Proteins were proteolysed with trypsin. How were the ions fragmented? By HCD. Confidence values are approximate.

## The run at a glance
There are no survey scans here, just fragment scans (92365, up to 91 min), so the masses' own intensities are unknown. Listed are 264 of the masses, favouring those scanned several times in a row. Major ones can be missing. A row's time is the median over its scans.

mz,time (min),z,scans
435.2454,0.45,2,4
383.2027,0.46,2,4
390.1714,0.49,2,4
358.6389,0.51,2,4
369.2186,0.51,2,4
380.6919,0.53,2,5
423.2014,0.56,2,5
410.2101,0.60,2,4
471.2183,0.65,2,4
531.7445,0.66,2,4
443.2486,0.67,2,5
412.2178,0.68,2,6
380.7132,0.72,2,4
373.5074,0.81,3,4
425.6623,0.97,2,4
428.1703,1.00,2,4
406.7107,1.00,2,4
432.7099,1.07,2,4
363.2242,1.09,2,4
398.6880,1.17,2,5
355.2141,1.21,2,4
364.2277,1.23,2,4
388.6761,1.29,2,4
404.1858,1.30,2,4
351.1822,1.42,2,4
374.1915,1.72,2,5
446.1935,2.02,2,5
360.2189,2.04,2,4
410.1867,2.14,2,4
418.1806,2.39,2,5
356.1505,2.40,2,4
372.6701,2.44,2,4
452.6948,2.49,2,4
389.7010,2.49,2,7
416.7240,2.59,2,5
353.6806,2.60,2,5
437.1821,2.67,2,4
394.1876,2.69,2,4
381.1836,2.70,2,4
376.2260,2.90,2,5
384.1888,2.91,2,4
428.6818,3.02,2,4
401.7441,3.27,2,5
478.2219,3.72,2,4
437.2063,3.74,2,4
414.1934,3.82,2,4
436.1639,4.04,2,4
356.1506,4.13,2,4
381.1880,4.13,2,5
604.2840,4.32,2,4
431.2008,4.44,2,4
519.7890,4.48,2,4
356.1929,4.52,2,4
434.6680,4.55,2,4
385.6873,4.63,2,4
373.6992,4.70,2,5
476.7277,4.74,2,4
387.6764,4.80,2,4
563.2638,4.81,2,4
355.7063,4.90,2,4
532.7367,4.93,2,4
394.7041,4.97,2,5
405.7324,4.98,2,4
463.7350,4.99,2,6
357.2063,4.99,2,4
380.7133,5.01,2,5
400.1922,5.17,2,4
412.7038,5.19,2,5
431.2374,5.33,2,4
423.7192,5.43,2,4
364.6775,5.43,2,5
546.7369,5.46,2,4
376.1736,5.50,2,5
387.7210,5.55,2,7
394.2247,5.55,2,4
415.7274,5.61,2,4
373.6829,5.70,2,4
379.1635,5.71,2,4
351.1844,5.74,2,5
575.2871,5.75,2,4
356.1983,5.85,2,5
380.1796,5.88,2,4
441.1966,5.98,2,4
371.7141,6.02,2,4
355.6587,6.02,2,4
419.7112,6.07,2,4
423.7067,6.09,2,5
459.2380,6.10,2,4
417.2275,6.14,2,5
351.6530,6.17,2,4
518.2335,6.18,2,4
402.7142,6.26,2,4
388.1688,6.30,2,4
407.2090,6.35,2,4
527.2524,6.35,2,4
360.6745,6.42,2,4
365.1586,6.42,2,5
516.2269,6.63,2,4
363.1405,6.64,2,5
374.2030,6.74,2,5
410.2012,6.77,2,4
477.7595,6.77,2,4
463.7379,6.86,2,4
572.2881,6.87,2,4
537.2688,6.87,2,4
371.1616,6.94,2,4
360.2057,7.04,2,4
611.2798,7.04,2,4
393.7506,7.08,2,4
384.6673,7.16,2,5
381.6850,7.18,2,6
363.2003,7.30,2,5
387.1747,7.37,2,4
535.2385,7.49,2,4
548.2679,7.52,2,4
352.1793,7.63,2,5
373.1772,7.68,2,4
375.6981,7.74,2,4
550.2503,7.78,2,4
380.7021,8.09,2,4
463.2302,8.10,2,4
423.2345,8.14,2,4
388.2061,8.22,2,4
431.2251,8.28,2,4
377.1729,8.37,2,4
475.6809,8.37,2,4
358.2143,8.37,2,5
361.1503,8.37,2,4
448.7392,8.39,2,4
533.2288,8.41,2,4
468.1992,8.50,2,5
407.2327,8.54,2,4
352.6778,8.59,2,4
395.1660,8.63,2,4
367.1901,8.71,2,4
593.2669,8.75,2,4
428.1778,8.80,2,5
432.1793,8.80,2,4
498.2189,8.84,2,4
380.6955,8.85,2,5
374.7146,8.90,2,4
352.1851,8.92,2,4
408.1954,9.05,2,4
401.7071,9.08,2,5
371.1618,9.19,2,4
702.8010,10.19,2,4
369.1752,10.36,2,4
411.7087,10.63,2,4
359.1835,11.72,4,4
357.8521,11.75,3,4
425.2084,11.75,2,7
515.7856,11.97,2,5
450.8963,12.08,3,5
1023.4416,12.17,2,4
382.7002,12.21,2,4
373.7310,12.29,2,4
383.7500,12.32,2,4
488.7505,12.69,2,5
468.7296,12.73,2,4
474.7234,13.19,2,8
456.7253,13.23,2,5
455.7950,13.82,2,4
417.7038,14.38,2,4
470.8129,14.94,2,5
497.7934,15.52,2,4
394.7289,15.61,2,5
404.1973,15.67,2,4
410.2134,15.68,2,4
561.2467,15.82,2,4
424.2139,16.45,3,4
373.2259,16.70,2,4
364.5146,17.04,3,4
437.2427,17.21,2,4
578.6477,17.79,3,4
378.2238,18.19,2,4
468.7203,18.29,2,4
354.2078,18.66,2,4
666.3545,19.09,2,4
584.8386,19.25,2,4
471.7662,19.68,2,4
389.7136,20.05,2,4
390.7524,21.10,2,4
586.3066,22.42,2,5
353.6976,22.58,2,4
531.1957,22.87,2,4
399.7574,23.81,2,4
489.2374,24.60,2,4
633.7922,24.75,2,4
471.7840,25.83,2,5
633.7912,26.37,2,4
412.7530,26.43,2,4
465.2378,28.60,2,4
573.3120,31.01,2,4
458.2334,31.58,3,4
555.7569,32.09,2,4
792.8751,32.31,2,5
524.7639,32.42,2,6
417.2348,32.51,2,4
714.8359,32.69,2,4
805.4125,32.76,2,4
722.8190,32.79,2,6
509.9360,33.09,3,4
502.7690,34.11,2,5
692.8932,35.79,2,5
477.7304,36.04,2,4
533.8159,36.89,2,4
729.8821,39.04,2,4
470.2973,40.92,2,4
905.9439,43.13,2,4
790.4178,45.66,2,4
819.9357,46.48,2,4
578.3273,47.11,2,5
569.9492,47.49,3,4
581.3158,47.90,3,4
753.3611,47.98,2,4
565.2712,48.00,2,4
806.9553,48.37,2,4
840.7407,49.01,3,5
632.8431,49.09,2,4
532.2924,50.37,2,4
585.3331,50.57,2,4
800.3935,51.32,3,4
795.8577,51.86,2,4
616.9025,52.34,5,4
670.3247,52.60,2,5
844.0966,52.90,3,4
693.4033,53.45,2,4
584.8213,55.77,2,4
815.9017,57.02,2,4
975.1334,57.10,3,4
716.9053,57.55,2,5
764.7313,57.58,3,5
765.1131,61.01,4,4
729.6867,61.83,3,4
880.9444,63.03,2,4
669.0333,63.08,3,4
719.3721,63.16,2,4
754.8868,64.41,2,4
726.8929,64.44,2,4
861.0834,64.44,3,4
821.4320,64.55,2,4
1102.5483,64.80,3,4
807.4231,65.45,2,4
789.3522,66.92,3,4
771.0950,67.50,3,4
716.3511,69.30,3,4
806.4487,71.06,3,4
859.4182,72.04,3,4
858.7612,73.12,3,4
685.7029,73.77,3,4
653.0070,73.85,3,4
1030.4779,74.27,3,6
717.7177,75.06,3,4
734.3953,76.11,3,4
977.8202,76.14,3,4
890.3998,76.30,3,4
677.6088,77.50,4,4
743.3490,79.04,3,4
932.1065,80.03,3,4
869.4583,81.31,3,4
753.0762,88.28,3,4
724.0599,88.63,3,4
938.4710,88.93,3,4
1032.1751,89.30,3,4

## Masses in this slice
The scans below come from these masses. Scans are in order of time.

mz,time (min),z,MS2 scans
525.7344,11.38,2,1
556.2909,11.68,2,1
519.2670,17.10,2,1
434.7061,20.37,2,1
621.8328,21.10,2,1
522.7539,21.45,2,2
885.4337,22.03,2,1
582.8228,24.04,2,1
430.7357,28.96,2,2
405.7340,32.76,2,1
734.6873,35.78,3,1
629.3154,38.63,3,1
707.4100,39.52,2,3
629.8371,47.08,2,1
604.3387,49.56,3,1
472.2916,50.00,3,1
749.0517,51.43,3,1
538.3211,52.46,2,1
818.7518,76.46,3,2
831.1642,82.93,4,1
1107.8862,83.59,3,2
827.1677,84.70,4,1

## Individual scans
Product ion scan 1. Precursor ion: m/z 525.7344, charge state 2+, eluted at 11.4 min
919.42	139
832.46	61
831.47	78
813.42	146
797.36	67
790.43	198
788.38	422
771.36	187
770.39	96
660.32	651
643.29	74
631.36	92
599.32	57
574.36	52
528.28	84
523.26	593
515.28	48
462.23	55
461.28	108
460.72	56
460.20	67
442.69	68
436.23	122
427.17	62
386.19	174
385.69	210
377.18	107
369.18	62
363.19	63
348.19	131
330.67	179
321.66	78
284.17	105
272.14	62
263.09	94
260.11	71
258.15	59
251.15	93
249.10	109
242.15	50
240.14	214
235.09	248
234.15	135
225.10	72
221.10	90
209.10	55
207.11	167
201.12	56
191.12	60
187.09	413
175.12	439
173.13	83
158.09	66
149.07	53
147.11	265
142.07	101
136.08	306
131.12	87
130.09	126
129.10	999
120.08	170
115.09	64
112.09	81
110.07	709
What it could be: {"MMQHSFNR": 0.99}
Interpreted peaks:
- 110.07: Imm-H
- 112.09: Imm-R-NH3
- 120.08: Imm-F
- 158.09: y1-NH3
- 175.12: y1
- 225.10: int. HS
- 235.09: a2
- 260.11: int. MQ
- 263.09: b2
- 272.14: y2-NH3
- 321.66: y5-H2O 2+
- 330.67: y5 2+
- 385.69: y6-H2O 2+
- 386.19: y6-NH3 2+
- 436.23: y3
- 523.26: y4
- 643.29: y5-NH3
- 660.32: y5
- 771.36: y6-NH3
- 788.38: y6
- 919.42: y7

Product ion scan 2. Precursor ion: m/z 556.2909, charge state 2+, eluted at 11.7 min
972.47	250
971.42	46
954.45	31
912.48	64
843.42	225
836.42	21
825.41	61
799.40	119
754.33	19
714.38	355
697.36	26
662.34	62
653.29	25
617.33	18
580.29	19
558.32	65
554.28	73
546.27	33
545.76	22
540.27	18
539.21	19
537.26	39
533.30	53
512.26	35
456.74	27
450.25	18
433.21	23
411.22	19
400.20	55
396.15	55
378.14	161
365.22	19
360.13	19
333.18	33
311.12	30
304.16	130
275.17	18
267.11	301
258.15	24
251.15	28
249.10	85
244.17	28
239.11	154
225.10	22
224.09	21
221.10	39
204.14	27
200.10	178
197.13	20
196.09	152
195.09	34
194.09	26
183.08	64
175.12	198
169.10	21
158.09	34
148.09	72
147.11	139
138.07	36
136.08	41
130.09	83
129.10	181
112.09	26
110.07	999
What it could be: {"AQIHESLGEK": 0.99}
Interpreted peaks:
- 110.07: Imm-H
- 129.10: y1-H2O
- 130.09: y1-NH3
- 147.11: y1
- 183.08: b2-NH3
- 200.10: b2
- 258.15: y2-H2O
- 333.18: y3
- 400.20: y7 2+
- 450.25: b4
- 456.74: y8 2+
- 512.26: y9-NH3 2+
- 533.30: y5
- 662.34: y6
- 799.40: y7
- 912.48: y8

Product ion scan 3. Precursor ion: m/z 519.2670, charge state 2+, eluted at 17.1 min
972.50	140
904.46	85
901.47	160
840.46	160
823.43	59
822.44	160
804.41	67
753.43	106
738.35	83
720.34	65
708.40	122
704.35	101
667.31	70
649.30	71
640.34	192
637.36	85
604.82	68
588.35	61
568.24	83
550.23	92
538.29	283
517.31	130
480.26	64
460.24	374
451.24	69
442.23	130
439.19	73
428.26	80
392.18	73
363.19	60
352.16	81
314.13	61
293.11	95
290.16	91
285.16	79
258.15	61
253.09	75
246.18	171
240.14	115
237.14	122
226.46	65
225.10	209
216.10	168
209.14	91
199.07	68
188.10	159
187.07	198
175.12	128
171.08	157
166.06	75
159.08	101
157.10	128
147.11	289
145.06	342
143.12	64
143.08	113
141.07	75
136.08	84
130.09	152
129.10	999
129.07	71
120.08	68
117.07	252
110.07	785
What it could be: {"NTNAVYEVK": 0.99}
Interpreted peaks:
- 129.10: y1-H2O
- 130.09: y1-NH3
- 136.08: Imm-Y
- 147.11: y1
- 188.10: a2
- 199.07: b2-NH3
- 216.10: b2
- 246.18: y2
- 538.29: y4
- 637.36: y5
- 708.40: y6
- 804.41: y7-H2O
- 822.44: y7
Apparently also in the isolation window: SGEGVESVDHVAPSEKPSEK/4 at m/z 517.75, with b2 145.06, y3 363.19, y4 460.24, y8 901.47, y9 972.50

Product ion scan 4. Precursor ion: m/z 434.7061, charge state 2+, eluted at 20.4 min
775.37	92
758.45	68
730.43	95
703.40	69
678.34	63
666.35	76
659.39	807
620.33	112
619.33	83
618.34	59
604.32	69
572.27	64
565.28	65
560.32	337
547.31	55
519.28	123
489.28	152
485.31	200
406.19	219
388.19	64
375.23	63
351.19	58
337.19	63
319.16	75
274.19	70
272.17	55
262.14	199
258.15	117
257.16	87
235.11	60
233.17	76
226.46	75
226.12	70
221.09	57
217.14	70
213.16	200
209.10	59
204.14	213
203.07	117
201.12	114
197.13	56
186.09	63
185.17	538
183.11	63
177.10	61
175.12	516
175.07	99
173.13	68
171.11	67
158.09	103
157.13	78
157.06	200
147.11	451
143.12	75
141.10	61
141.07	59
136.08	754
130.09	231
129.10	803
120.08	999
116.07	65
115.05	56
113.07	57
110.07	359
What it could be: {"SDFISDGK": 0.99}
Interpreted peaks:
- 120.08: Imm-F
- 129.10: y1-H2O
- 130.09: y1-NH3
- 147.11: y1
- 175.07: a2
- 203.07: b2
- 204.14: y2
- 319.16: y3
- 406.19: y4
- 519.28: y5
- 666.35: y6

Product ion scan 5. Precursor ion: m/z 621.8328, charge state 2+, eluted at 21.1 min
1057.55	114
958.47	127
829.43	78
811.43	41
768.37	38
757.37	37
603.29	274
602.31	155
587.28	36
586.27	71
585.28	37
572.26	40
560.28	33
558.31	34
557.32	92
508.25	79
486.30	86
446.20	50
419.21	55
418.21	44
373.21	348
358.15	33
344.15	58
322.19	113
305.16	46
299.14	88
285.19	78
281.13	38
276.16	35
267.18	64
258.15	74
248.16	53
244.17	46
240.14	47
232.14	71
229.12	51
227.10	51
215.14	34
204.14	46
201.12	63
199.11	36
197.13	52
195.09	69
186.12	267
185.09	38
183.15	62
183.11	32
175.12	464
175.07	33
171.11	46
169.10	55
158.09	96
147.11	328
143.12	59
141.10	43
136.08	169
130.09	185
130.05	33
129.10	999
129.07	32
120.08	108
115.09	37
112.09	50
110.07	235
What it could be: {"GKVEDVELPEK": 0.99}
Interpreted peaks:
- 129.10: y1-H2O
- 130.09: y1-NH3
- 147.11: y1
- 169.10: b2-NH3
- 186.12: b2
- 258.15: y2-H2O
- 267.18: b3-H2O
- 276.16: y2
- 285.19: b3
- 373.21: y3
- 486.30: y4
- 757.37: b7
- 811.43: y7-H2O
- 829.43: y7
- 958.47: y8
- 1057.55: y9

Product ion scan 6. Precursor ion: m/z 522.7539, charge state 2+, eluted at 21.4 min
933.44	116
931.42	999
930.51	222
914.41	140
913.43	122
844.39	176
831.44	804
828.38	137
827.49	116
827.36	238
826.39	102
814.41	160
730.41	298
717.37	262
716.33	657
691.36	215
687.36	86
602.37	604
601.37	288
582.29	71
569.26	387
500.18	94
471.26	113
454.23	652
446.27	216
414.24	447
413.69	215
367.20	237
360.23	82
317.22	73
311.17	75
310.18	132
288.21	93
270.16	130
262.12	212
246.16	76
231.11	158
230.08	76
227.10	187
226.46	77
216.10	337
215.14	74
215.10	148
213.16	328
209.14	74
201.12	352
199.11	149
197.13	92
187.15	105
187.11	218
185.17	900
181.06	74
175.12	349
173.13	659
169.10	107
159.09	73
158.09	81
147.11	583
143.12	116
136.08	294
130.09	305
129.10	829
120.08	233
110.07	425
What it could be: {"ISQFDSGYK": 0.99}
Interpreted peaks:
- 120.08: Imm-F
- 129.10: y1-H2O
- 130.09: y1-NH3
- 136.08: Imm-Y
- 147.11: y1
- 173.13: a2
- 201.12: b2
- 310.18: y2
- 311.17: b3-H2O
- 367.20: y3
- 413.69: y7-H2O 2+
- 454.23: y4
- 569.26: y5
- 716.33: y6
- 827.36: y7-NH3
- 844.39: y7
- 931.42: y8

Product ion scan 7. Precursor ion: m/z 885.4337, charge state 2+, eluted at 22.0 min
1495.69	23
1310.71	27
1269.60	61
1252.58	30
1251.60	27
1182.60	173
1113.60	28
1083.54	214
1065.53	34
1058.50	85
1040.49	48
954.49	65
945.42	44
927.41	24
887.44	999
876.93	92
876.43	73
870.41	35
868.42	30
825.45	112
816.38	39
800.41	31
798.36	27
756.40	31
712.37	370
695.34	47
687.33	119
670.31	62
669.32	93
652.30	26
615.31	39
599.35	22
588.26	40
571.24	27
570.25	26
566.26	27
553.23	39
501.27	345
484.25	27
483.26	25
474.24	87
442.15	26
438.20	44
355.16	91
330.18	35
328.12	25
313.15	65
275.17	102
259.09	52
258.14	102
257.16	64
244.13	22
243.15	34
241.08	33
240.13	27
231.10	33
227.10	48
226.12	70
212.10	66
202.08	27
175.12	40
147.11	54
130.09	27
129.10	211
What it could be: {"EESNKVEELPNPEQK": 0.99}
Interpreted peaks:
- 129.10: y1-H2O
- 130.09: y1-NH3
- 147.11: y1
- 202.08: int. SN
- 212.10: int. PN
- 227.10: int. PE
- 231.10: a2
- 241.08: b2-H2O
- 243.15: int. NK
- 257.16: y2-H2O
- 258.14: y2-NH3
- 259.09: b2
- 275.17: y2
- 328.12: b3-H2O
- 330.18: int. SNK
- 355.16: int. PEQ
- 438.20: int. PNPE
- 483.26: y4-H2O
- 501.27: y4
- 566.26: int. PNPEQ
- 570.25: b5-H2O
- 571.24: b5-NH3
- 588.26: b5
- 615.31: y5
- 669.32: b6-H2O
- 687.33: b6
- 695.34: y6-NH3
- 712.37: y6
- 756.40: y13 2+
- 798.36: b7-H2O
- 816.38: b7
- 825.45: y7
- 876.43: precursor-H2O 2+
- 876.93: precursor-NH3 2+
- 927.41: b8-H2O
- 945.42: b8
- 954.49: y8
- 1040.49: b9-H2O
- 1058.50: b9
- 1065.53: y9-H2O
- 1083.54: y9
- 1182.60: y10
- 1251.60: b11-H2O
- 1252.58: b11-NH3
- 1269.60: b11
- 1310.71: y11
- 1495.69: b13

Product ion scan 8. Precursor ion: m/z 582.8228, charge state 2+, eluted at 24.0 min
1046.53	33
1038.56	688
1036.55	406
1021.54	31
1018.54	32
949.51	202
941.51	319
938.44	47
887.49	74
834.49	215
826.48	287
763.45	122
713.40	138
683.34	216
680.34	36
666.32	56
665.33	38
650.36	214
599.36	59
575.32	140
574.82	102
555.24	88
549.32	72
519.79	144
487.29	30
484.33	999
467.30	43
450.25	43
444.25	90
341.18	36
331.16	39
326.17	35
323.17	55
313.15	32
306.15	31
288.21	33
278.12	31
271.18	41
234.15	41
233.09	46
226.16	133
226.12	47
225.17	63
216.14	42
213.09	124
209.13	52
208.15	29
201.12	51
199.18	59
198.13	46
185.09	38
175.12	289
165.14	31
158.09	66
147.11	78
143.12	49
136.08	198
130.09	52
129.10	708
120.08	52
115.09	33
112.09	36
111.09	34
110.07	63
What it could be: {"KSDALTVQFR": 0.99}
Interpreted peaks:
- 112.09: Imm-R-NH3
- 120.08: Imm-F
- 158.09: y1-NH3
- 175.12: y1
- 198.13: b2-H2O
- 216.14: b2
- 313.15: b3-H2O
- 331.16: b3
- 450.25: y3
- 650.36: y5
- 763.45: y6
- 834.49: y7
- 949.51: y8
- 1018.54: y9-H2O
- 1036.55: y9

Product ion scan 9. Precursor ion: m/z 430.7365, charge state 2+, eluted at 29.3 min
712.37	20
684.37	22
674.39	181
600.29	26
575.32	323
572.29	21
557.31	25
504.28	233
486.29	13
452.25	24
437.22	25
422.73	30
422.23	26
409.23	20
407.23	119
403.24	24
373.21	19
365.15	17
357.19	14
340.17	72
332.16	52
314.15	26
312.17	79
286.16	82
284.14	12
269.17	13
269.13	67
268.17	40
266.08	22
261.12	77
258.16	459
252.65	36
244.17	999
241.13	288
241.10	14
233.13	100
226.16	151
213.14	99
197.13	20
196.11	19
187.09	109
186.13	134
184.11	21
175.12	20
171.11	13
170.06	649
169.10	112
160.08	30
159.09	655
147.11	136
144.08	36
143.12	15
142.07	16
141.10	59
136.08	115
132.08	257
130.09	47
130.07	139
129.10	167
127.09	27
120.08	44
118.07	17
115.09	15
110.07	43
What it could be: {"WVAPYPK": 0.99}
Interpreted peaks:
- 129.10: y1-H2O
- 130.09: y1-NH3
- 136.08: Imm-Y
- 141.10: int. AP-CO
- 143.12: int. VA-CO
- 147.11: y1
- 159.09: Imm-W
- 169.10: int. AP
- 171.11: int. VA
- 226.16: y2-H2O
- 233.13: int. PY-CO
- 244.17: y2
- 252.65: y4 2+
- 258.16: a2
- 261.12: int. PY
- 268.17: int. VAP
- 286.16: b2
- 332.16: int. APY
- 357.19: b3
- 407.23: y3
- 422.23: precursor-NH3 2+
- 504.28: y4
- 575.32: y5
- 674.39: y6

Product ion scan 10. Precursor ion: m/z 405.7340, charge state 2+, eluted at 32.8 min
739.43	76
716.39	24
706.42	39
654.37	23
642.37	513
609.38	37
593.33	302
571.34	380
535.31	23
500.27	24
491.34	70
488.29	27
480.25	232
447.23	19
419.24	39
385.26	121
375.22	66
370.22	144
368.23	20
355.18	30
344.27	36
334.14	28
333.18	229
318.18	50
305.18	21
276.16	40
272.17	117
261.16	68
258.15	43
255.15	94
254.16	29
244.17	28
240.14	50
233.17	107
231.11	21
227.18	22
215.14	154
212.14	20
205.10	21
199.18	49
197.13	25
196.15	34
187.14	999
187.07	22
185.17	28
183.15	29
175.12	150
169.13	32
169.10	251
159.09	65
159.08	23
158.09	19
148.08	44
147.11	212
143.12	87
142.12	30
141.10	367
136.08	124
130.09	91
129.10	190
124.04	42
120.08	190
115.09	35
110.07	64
What it could be: {"APAWLPR": 0.95}
Interpreted peaks:
- 141.10: a2
- 158.09: y1-NH3
- 159.09: Imm-W
- 169.10: b2
- 175.12: y1
- 212.14: a3
- 240.14: b3
- 255.15: y2-NH3
- 272.17: y2
- 355.18: int. PAW
- 368.23: y3-NH3
- 370.22: y6 2+
- 385.26: y3
- 571.34: y4
- 642.37: y5
- 739.43: y6

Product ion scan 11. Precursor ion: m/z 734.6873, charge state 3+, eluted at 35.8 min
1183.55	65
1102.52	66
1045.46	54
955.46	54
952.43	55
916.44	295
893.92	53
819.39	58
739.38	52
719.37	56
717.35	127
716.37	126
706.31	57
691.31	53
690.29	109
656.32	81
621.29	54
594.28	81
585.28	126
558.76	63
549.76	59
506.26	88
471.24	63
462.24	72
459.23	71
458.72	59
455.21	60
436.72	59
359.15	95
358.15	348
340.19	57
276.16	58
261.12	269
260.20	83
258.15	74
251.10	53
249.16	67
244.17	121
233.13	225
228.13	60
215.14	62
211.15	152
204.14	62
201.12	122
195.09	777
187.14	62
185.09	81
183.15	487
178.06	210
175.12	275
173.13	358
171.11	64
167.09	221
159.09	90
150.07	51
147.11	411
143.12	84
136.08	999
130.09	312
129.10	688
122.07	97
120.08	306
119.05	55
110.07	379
What it could be: {"KDDHGHPLESAVPLEDWEK": 0.99}
Interpreted peaks:
- 110.07: Imm-H
- 129.10: y1-H2O
- 130.09: y1-NH3
- 147.11: y1
- 159.09: Imm-W
- 258.15: y2-H2O
- 276.16: y2
- 340.19: int. PLE
- 455.21: int. PLED
- 458.72: y7 2+
- 462.24: y3
- 549.76: b10-H2O 2+
- 558.76: b10 2+
- 585.28: b11-H2O 2+
- 594.28: b11 2+
- 706.31: y5
- 819.39: y6
- 916.44: y7

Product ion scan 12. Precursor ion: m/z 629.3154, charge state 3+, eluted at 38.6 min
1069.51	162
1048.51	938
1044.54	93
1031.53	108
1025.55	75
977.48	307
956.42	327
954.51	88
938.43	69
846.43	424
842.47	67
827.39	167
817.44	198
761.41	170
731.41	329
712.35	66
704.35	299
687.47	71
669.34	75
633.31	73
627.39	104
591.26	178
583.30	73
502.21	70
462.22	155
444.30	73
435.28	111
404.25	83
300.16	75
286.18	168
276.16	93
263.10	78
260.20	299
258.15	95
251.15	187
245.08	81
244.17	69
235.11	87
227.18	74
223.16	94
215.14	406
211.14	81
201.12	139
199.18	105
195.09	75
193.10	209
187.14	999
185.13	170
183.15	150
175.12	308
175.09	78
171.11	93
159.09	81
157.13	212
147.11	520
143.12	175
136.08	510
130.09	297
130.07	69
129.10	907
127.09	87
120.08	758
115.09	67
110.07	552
What it could be: {"KPEEVEDEILLEGEEK": 0.99}
Interpreted peaks:
- 129.10: y1-H2O
- 130.09: y1-NH3
- 147.11: y1
- 258.15: y2-H2O
- 276.16: y2
- 300.16: int. LEG
- 462.22: y4
- 591.26: y5
- 704.35: y6
- 712.35: b6
- 817.44: y7
- 827.39: b7
- 956.42: b8
- 1069.51: b9

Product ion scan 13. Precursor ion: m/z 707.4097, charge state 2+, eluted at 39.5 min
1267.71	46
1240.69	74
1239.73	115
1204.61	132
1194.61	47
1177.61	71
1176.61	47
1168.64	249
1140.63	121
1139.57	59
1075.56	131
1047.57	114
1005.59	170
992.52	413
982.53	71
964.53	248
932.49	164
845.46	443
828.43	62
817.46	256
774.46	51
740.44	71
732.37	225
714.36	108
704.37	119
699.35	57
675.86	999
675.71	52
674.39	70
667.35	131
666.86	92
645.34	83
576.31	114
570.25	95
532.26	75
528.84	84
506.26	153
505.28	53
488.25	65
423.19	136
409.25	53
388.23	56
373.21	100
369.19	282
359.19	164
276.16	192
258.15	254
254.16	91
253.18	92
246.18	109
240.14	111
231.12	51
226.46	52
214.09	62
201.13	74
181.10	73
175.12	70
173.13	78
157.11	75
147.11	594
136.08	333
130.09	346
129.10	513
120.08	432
What it could be: {"LEDLRIPPAYVK": 0.90}
Interpreted peaks:
- 129.10: y1-H2O
- 130.09: y1-NH3
- 136.08: Imm-Y
- 147.11: y1
- 246.18: y2
- 409.25: y3
- 528.84: y9 2+
- 576.31: b10-NH3 2+
- 674.39: y6
- 740.44: b6
- 1005.59: b9
- 1168.64: b10
- 1267.71: b11
Apparently also in the isolation window: RPDYISIFM(ox)EK/2 at m/z 707.85, with b2 254.16, y2 276.16, b3 369.19, y3 423.19, b4 532.26, b5 645.34, b6 732.37, b7 845.46, b8 992.52, b9 1139.57

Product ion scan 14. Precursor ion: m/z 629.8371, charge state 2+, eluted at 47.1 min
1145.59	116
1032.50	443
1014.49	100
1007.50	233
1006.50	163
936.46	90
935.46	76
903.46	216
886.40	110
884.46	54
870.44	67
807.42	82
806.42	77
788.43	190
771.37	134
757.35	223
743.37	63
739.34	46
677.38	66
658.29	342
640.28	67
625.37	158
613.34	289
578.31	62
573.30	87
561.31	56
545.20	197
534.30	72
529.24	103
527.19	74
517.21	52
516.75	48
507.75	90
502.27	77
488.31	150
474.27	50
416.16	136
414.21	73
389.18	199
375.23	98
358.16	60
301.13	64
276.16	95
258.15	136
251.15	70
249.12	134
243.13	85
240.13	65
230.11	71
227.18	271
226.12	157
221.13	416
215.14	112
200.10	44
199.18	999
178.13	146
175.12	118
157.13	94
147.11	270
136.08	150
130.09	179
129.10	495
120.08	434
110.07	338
What it could be: {"LLEDYHLVEK": 0.99}
Interpreted peaks:
- 110.07: Imm-H
- 129.10: y1-H2O
- 130.09: y1-NH3
- 136.08: Imm-Y
- 147.11: y1
- 199.18: a2
- 215.14: int. LE-CO
- 227.18: b2
- 243.13: int. LE
- 251.15: int. HL
- 258.15: y2-H2O
- 276.16: y2
- 301.13: int. YH
- 358.16: int. LED
- 375.23: y3
- 414.21: int. YHL
- 416.16: int. DYH
- 488.31: y4
- 507.75: y8-H2O 2+
- 516.75: y8 2+
- 529.24: int. DYHL
- 545.20: int. EDYH
- 573.30: y9 2+
- 625.37: y5
- 743.37: a6
- 771.37: b6
- 788.43: y6
- 884.46: b7
- 903.46: y7
- 1014.49: y8-H2O
- 1032.50: y8
- 1145.59: y9

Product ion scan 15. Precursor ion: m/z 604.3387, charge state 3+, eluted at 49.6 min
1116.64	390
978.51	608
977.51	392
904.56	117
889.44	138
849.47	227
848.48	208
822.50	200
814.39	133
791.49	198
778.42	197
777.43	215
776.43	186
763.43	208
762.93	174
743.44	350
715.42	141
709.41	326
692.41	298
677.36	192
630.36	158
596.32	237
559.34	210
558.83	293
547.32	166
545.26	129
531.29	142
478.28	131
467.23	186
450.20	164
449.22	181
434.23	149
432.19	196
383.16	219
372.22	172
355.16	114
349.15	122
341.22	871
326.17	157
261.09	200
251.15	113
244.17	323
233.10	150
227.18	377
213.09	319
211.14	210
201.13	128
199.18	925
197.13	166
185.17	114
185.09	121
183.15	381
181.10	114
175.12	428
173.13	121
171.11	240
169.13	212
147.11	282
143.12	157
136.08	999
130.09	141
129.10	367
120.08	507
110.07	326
What it could be: {"QGPTTPLPDLVTIHPPK": 0.99}
Interpreted peaks:
- 110.07: Imm-H
- 129.10: y1-H2O
- 130.09: y1-NH3
- 147.11: y1
- 171.11: y3 2+
- 244.17: y2
- 326.17: int. LPD
- 341.22: y3
- 467.23: b5-H2O
- 478.28: y4
- 558.83: y10 2+
- 677.36: b7-H2O
- 692.41: y6
- 791.49: y7
- 889.44: b9-H2O
- 904.56: y8
- 1116.64: y10

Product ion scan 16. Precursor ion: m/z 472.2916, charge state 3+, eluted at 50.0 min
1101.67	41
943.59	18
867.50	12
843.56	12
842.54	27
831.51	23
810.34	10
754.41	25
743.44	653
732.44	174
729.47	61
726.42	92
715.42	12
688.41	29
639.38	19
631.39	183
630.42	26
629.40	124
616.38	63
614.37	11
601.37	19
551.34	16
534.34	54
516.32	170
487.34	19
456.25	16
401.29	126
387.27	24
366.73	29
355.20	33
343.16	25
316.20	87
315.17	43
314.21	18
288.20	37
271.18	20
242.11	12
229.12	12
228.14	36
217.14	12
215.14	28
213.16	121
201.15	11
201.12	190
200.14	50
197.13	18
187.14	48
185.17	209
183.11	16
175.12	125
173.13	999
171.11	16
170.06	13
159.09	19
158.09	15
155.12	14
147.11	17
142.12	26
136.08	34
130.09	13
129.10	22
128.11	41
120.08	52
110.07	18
What it could be: {"ITVGTTILEALRK": 0.90}
Interpreted peaks:
- 129.10: y1-H2O
- 130.09: y1-NH3
- 147.11: y1
- 187.14: a2
- 197.13: b2-H2O
- 200.14: y3-NH3 2+
- 215.14: b2
- 314.21: b3
- 487.34: y4
- 551.34: y10 2+
- 616.38: y5
- 729.47: y6
- 842.54: y7
- 943.59: y8
- 1101.67: y10

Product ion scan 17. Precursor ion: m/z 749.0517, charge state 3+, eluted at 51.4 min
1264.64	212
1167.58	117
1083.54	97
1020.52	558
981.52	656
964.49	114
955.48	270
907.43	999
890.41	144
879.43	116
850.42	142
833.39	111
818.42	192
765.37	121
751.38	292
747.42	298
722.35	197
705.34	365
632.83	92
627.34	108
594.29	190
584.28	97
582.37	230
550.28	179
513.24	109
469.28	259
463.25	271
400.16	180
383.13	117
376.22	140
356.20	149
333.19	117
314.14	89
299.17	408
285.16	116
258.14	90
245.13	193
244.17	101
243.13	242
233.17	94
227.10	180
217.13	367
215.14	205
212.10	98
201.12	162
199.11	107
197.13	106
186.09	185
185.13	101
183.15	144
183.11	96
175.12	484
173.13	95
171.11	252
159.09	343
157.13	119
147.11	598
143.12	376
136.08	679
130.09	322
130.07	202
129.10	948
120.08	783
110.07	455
What it could be: {"IGQVAIGGGGGNPFLGQQMSTQK": 0.99}
Interpreted peaks:
- 120.08: Imm-F
- 129.10: y1-H2O
- 130.09: y1-NH3
- 143.12: a2
- 147.11: y1
- 157.13: int. AI-CO
- 171.11: b2
- 185.13: int. AI
- 186.09: int. GQ
- 212.10: int. NP
- 217.13: int. PF-CO
- 245.13: int. PF
- 258.14: y2-NH3
- 285.16: int. GQV
- 299.17: b3
- 356.20: int. GQVA
- 376.22: y3
- 463.25: y4
- 469.28: b5
- 582.37: b6
- 594.29: y5
- 632.83: y11 2+
- 722.35: y6
- 833.39: y7-NH3
- 890.41: y8-NH3
- 907.43: y8
- 964.49: b12-NH3
- 981.52: b12
- 1020.52: y9
- 1167.58: y10
- 1264.64: y11

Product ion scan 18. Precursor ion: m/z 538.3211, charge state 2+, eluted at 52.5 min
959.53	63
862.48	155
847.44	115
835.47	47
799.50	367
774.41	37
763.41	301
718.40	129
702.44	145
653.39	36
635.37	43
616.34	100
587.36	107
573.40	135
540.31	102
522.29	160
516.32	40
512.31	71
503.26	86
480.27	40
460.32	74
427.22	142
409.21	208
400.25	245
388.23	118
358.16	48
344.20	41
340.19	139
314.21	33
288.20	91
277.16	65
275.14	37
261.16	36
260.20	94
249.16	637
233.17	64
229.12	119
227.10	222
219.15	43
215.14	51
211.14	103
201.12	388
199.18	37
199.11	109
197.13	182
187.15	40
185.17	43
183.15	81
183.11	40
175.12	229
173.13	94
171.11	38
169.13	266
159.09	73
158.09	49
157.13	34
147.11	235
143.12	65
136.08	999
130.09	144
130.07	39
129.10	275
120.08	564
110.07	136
What it could be: {"YIPELSIIK": 0.90}
Interpreted peaks:
- 129.10: y1-H2O
- 130.09: y1-NH3
- 136.08: Imm-Y
- 147.11: y1
- 249.16: a2
- 260.20: y2
- 277.16: b2
- 314.21: int. LSI
- 340.19: int. IPE
- 400.25: y7 2+
- 427.22: int. PELS
- 460.32: y4
- 540.31: int. PELSI
- 573.40: y5
- 653.39: int. PELSII
- 702.44: y6
- 799.50: y7

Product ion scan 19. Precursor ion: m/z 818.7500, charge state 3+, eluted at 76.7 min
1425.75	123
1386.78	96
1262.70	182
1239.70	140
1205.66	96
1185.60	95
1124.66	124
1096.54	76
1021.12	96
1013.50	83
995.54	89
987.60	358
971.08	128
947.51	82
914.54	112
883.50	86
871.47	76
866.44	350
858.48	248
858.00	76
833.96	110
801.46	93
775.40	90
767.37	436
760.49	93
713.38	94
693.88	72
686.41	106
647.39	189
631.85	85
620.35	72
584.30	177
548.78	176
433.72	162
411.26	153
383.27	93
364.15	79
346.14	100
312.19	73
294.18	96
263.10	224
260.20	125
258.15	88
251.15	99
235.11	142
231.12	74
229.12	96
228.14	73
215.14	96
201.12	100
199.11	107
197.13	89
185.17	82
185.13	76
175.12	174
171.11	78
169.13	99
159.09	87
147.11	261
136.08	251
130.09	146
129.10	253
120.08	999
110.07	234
What it could be: {"FDTEVELAYFDHGGILPYVIR": 0.99}
Interpreted peaks:
- 110.07: Imm-H
- 120.08: Imm-F
- 136.08: Imm-Y
- 175.12: y1
- 228.14: int. GGI
- 235.11: a2
- 263.10: b2
- 346.14: b3-H2O
- 364.15: b3
- 620.35: y11 2+
- 647.39: y5
- 693.88: y12 2+
- 760.49: y6
- 775.40: y13 2+
- 858.48: y15-H2O 2+
- 987.60: y9
- 1124.66: y10
- 1239.70: y11
- 1386.78: y12

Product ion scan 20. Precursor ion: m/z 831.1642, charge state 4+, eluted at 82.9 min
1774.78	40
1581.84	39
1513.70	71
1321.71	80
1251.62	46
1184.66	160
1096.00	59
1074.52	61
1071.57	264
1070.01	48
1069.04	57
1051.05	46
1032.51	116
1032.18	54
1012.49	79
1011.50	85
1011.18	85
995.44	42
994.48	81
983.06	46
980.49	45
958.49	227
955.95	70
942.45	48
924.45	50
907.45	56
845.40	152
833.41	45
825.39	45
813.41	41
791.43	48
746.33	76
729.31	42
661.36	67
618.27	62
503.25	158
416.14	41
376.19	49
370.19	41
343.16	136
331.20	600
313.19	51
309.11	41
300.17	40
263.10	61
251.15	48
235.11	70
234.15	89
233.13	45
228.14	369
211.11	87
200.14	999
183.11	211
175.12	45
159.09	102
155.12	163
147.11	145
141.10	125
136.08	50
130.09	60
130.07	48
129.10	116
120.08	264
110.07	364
What it could be: {"NLDFLEM(ox)WRPFFQPYHLIIVQDGDPSK": 0.99}
Interpreted peaks:
- 110.07: Imm-H
- 120.08: Imm-F
- 129.10: y1-H2O
- 130.09: y1-NH3
- 136.08: Imm-Y
- 147.11: y1
- 159.09: Imm-W
- 200.14: a2
- 211.11: b2-NH3
- 228.14: b2
- 234.15: y2
- 235.11: int. DF-CO
- 251.15: int. HL
- 263.10: int. DF
- 313.19: y3-H2O
- 331.20: y3
- 343.16: b3
- 376.19: int. LDF
- 416.14: int. QDGD
- 503.25: y5
- 618.27: y6
- 661.36: y12 2+
- 729.31: y7-NH3
- 746.33: y7
- 845.40: y8
- 958.49: y9
- 1032.18: y25 3+
- 1032.51: y25 3+ M+1
- 1051.05: y18 2+
- 1071.57: y10
- 1184.66: y11
- 1321.71: y12
- 1581.84: y14

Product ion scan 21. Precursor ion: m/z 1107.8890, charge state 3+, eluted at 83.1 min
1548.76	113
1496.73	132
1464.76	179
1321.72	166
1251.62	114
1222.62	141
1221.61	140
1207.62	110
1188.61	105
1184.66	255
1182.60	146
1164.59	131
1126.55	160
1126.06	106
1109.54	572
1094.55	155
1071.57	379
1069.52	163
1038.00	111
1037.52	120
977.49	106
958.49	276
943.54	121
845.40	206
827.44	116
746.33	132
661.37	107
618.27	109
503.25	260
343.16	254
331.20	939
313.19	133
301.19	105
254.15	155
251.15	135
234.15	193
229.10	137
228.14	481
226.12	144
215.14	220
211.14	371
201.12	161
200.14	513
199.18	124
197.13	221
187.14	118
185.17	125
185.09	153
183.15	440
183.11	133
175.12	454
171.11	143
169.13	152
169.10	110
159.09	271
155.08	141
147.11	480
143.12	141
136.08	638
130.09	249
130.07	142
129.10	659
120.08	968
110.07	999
Same neutral mass as scan 20, at another charge and at about the same time. Recurring here: scan 20's y6, y7, y8, y9, y10, y11, y12 and y12 2+.
What it could be: {"NLDFLEM(ox)WRPFFQPYHLIIVQDGDPSK": 0.99}
Interpreted peaks:
- 110.07: Imm-H
- 120.08: Imm-F
- 129.10: y1-H2O
- 130.09: y1-NH3
- 136.08: Imm-Y
- 147.11: y1
- 159.09: Imm-W
- 185.09: int. PS
- 200.14: a2
- 226.12: int. QP
- 228.14: b2
- 234.15: y2
- 251.15: int. HL
- 313.19: y3-H2O
- 331.20: y3
- 343.16: b3
- 503.25: y5
- 618.27: y6
- 661.37: y12 2+
- 746.33: y7
- 845.40: y8
- 958.49: y9
- 1069.52: b16 2+
- 1071.57: y10
- 1126.06: b17 2+
- 1126.55: b17 2+ M+1
- 1182.60: b18 2+
- 1184.66: y11
- 1321.72: y12
- 1548.76: b12-CH4SO

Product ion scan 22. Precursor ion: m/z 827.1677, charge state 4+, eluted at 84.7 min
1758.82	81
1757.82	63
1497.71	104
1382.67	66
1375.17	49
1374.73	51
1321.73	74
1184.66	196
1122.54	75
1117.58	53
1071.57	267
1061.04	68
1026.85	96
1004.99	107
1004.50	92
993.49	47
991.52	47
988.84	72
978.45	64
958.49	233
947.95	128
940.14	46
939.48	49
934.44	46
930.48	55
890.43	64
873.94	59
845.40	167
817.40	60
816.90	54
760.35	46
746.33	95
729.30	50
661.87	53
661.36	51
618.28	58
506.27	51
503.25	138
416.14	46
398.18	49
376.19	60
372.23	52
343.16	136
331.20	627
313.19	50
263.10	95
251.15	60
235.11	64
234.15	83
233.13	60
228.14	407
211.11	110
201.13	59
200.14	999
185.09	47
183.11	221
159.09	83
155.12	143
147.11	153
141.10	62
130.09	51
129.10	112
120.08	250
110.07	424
Against scan 20, the neutral mass is about 15.99 Da lighter. Recurring here: that scan's y6, y7, y8, y9, y10, y11, y12 and y12 2+. Moved by the same mass, divided by the ion's charge: scan 20's y25 3+ to 1026.85.
What it could be: {"NLDFLEMWRPFFQPYHLIIVQDGDPSK": 0.99}
Interpreted peaks:
- 110.07: Imm-H
- 120.08: Imm-F
- 129.10: y1-H2O
- 130.09: y1-NH3
- 147.11: y1
- 159.09: Imm-W
- 185.09: int. PS
- 200.14: a2
- 211.11: b2-NH3
- 228.14: b2
- 234.15: y2
- 235.11: int. DF-CO
- 251.15: int. HL
- 263.10: int. DF
- 313.19: y3-H2O
- 331.20: y3
- 343.16: b3
- 376.19: int. LDF
- 398.18: int. PYH
- 416.14: int. QDGD
- 503.25: y5
- 618.28: y6
- 661.36: y12 2+
- 729.30: y7-NH3
- 746.33: y7
- 845.40: y8
- 939.48: y23 3+
- 958.49: y9
- 1026.85: y25 3+
- 1071.57: y10
- 1184.66: y11
- 1321.73: y12

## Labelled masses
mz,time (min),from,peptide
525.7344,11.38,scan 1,MMQHSFNR
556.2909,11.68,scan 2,AQIHESLGEK
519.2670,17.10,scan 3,NTNAVYEVK
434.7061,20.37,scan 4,SDFISDGK
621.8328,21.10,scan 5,GKVEDVELPEK
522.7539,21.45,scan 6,ISQFDSGYK
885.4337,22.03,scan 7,EESNKVEELPNPEQK
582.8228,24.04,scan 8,KSDALTVQFR
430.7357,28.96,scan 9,WVAPYPK
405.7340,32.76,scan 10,APAWLPR
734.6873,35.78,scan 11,KDDHGHPLESAVPLEDWEK
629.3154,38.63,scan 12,KPEEVEDEILLEGEEK
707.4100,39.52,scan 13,LEDLRIPPAYVK
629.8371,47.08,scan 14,LLEDYHLVEK
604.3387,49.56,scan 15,QGPTTPLPDLVTIHPPK
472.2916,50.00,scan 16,ITVGTTILEALRK
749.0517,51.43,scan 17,IGQVAIGGGGGNPFLGQQMSTQK
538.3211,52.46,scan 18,YIPELSIIK
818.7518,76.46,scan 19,FDTEVELAYFDHGGILPYVIR
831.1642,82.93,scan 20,NLDFLEM(ox)WRPFFQPYHLIIVQDGDPSK
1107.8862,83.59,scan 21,NLDFLEM(ox)WRPFFQPYHLIIVQDGDPSK
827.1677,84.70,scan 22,NLDFLEMWRPFFQPYHLIIVQDGDPSK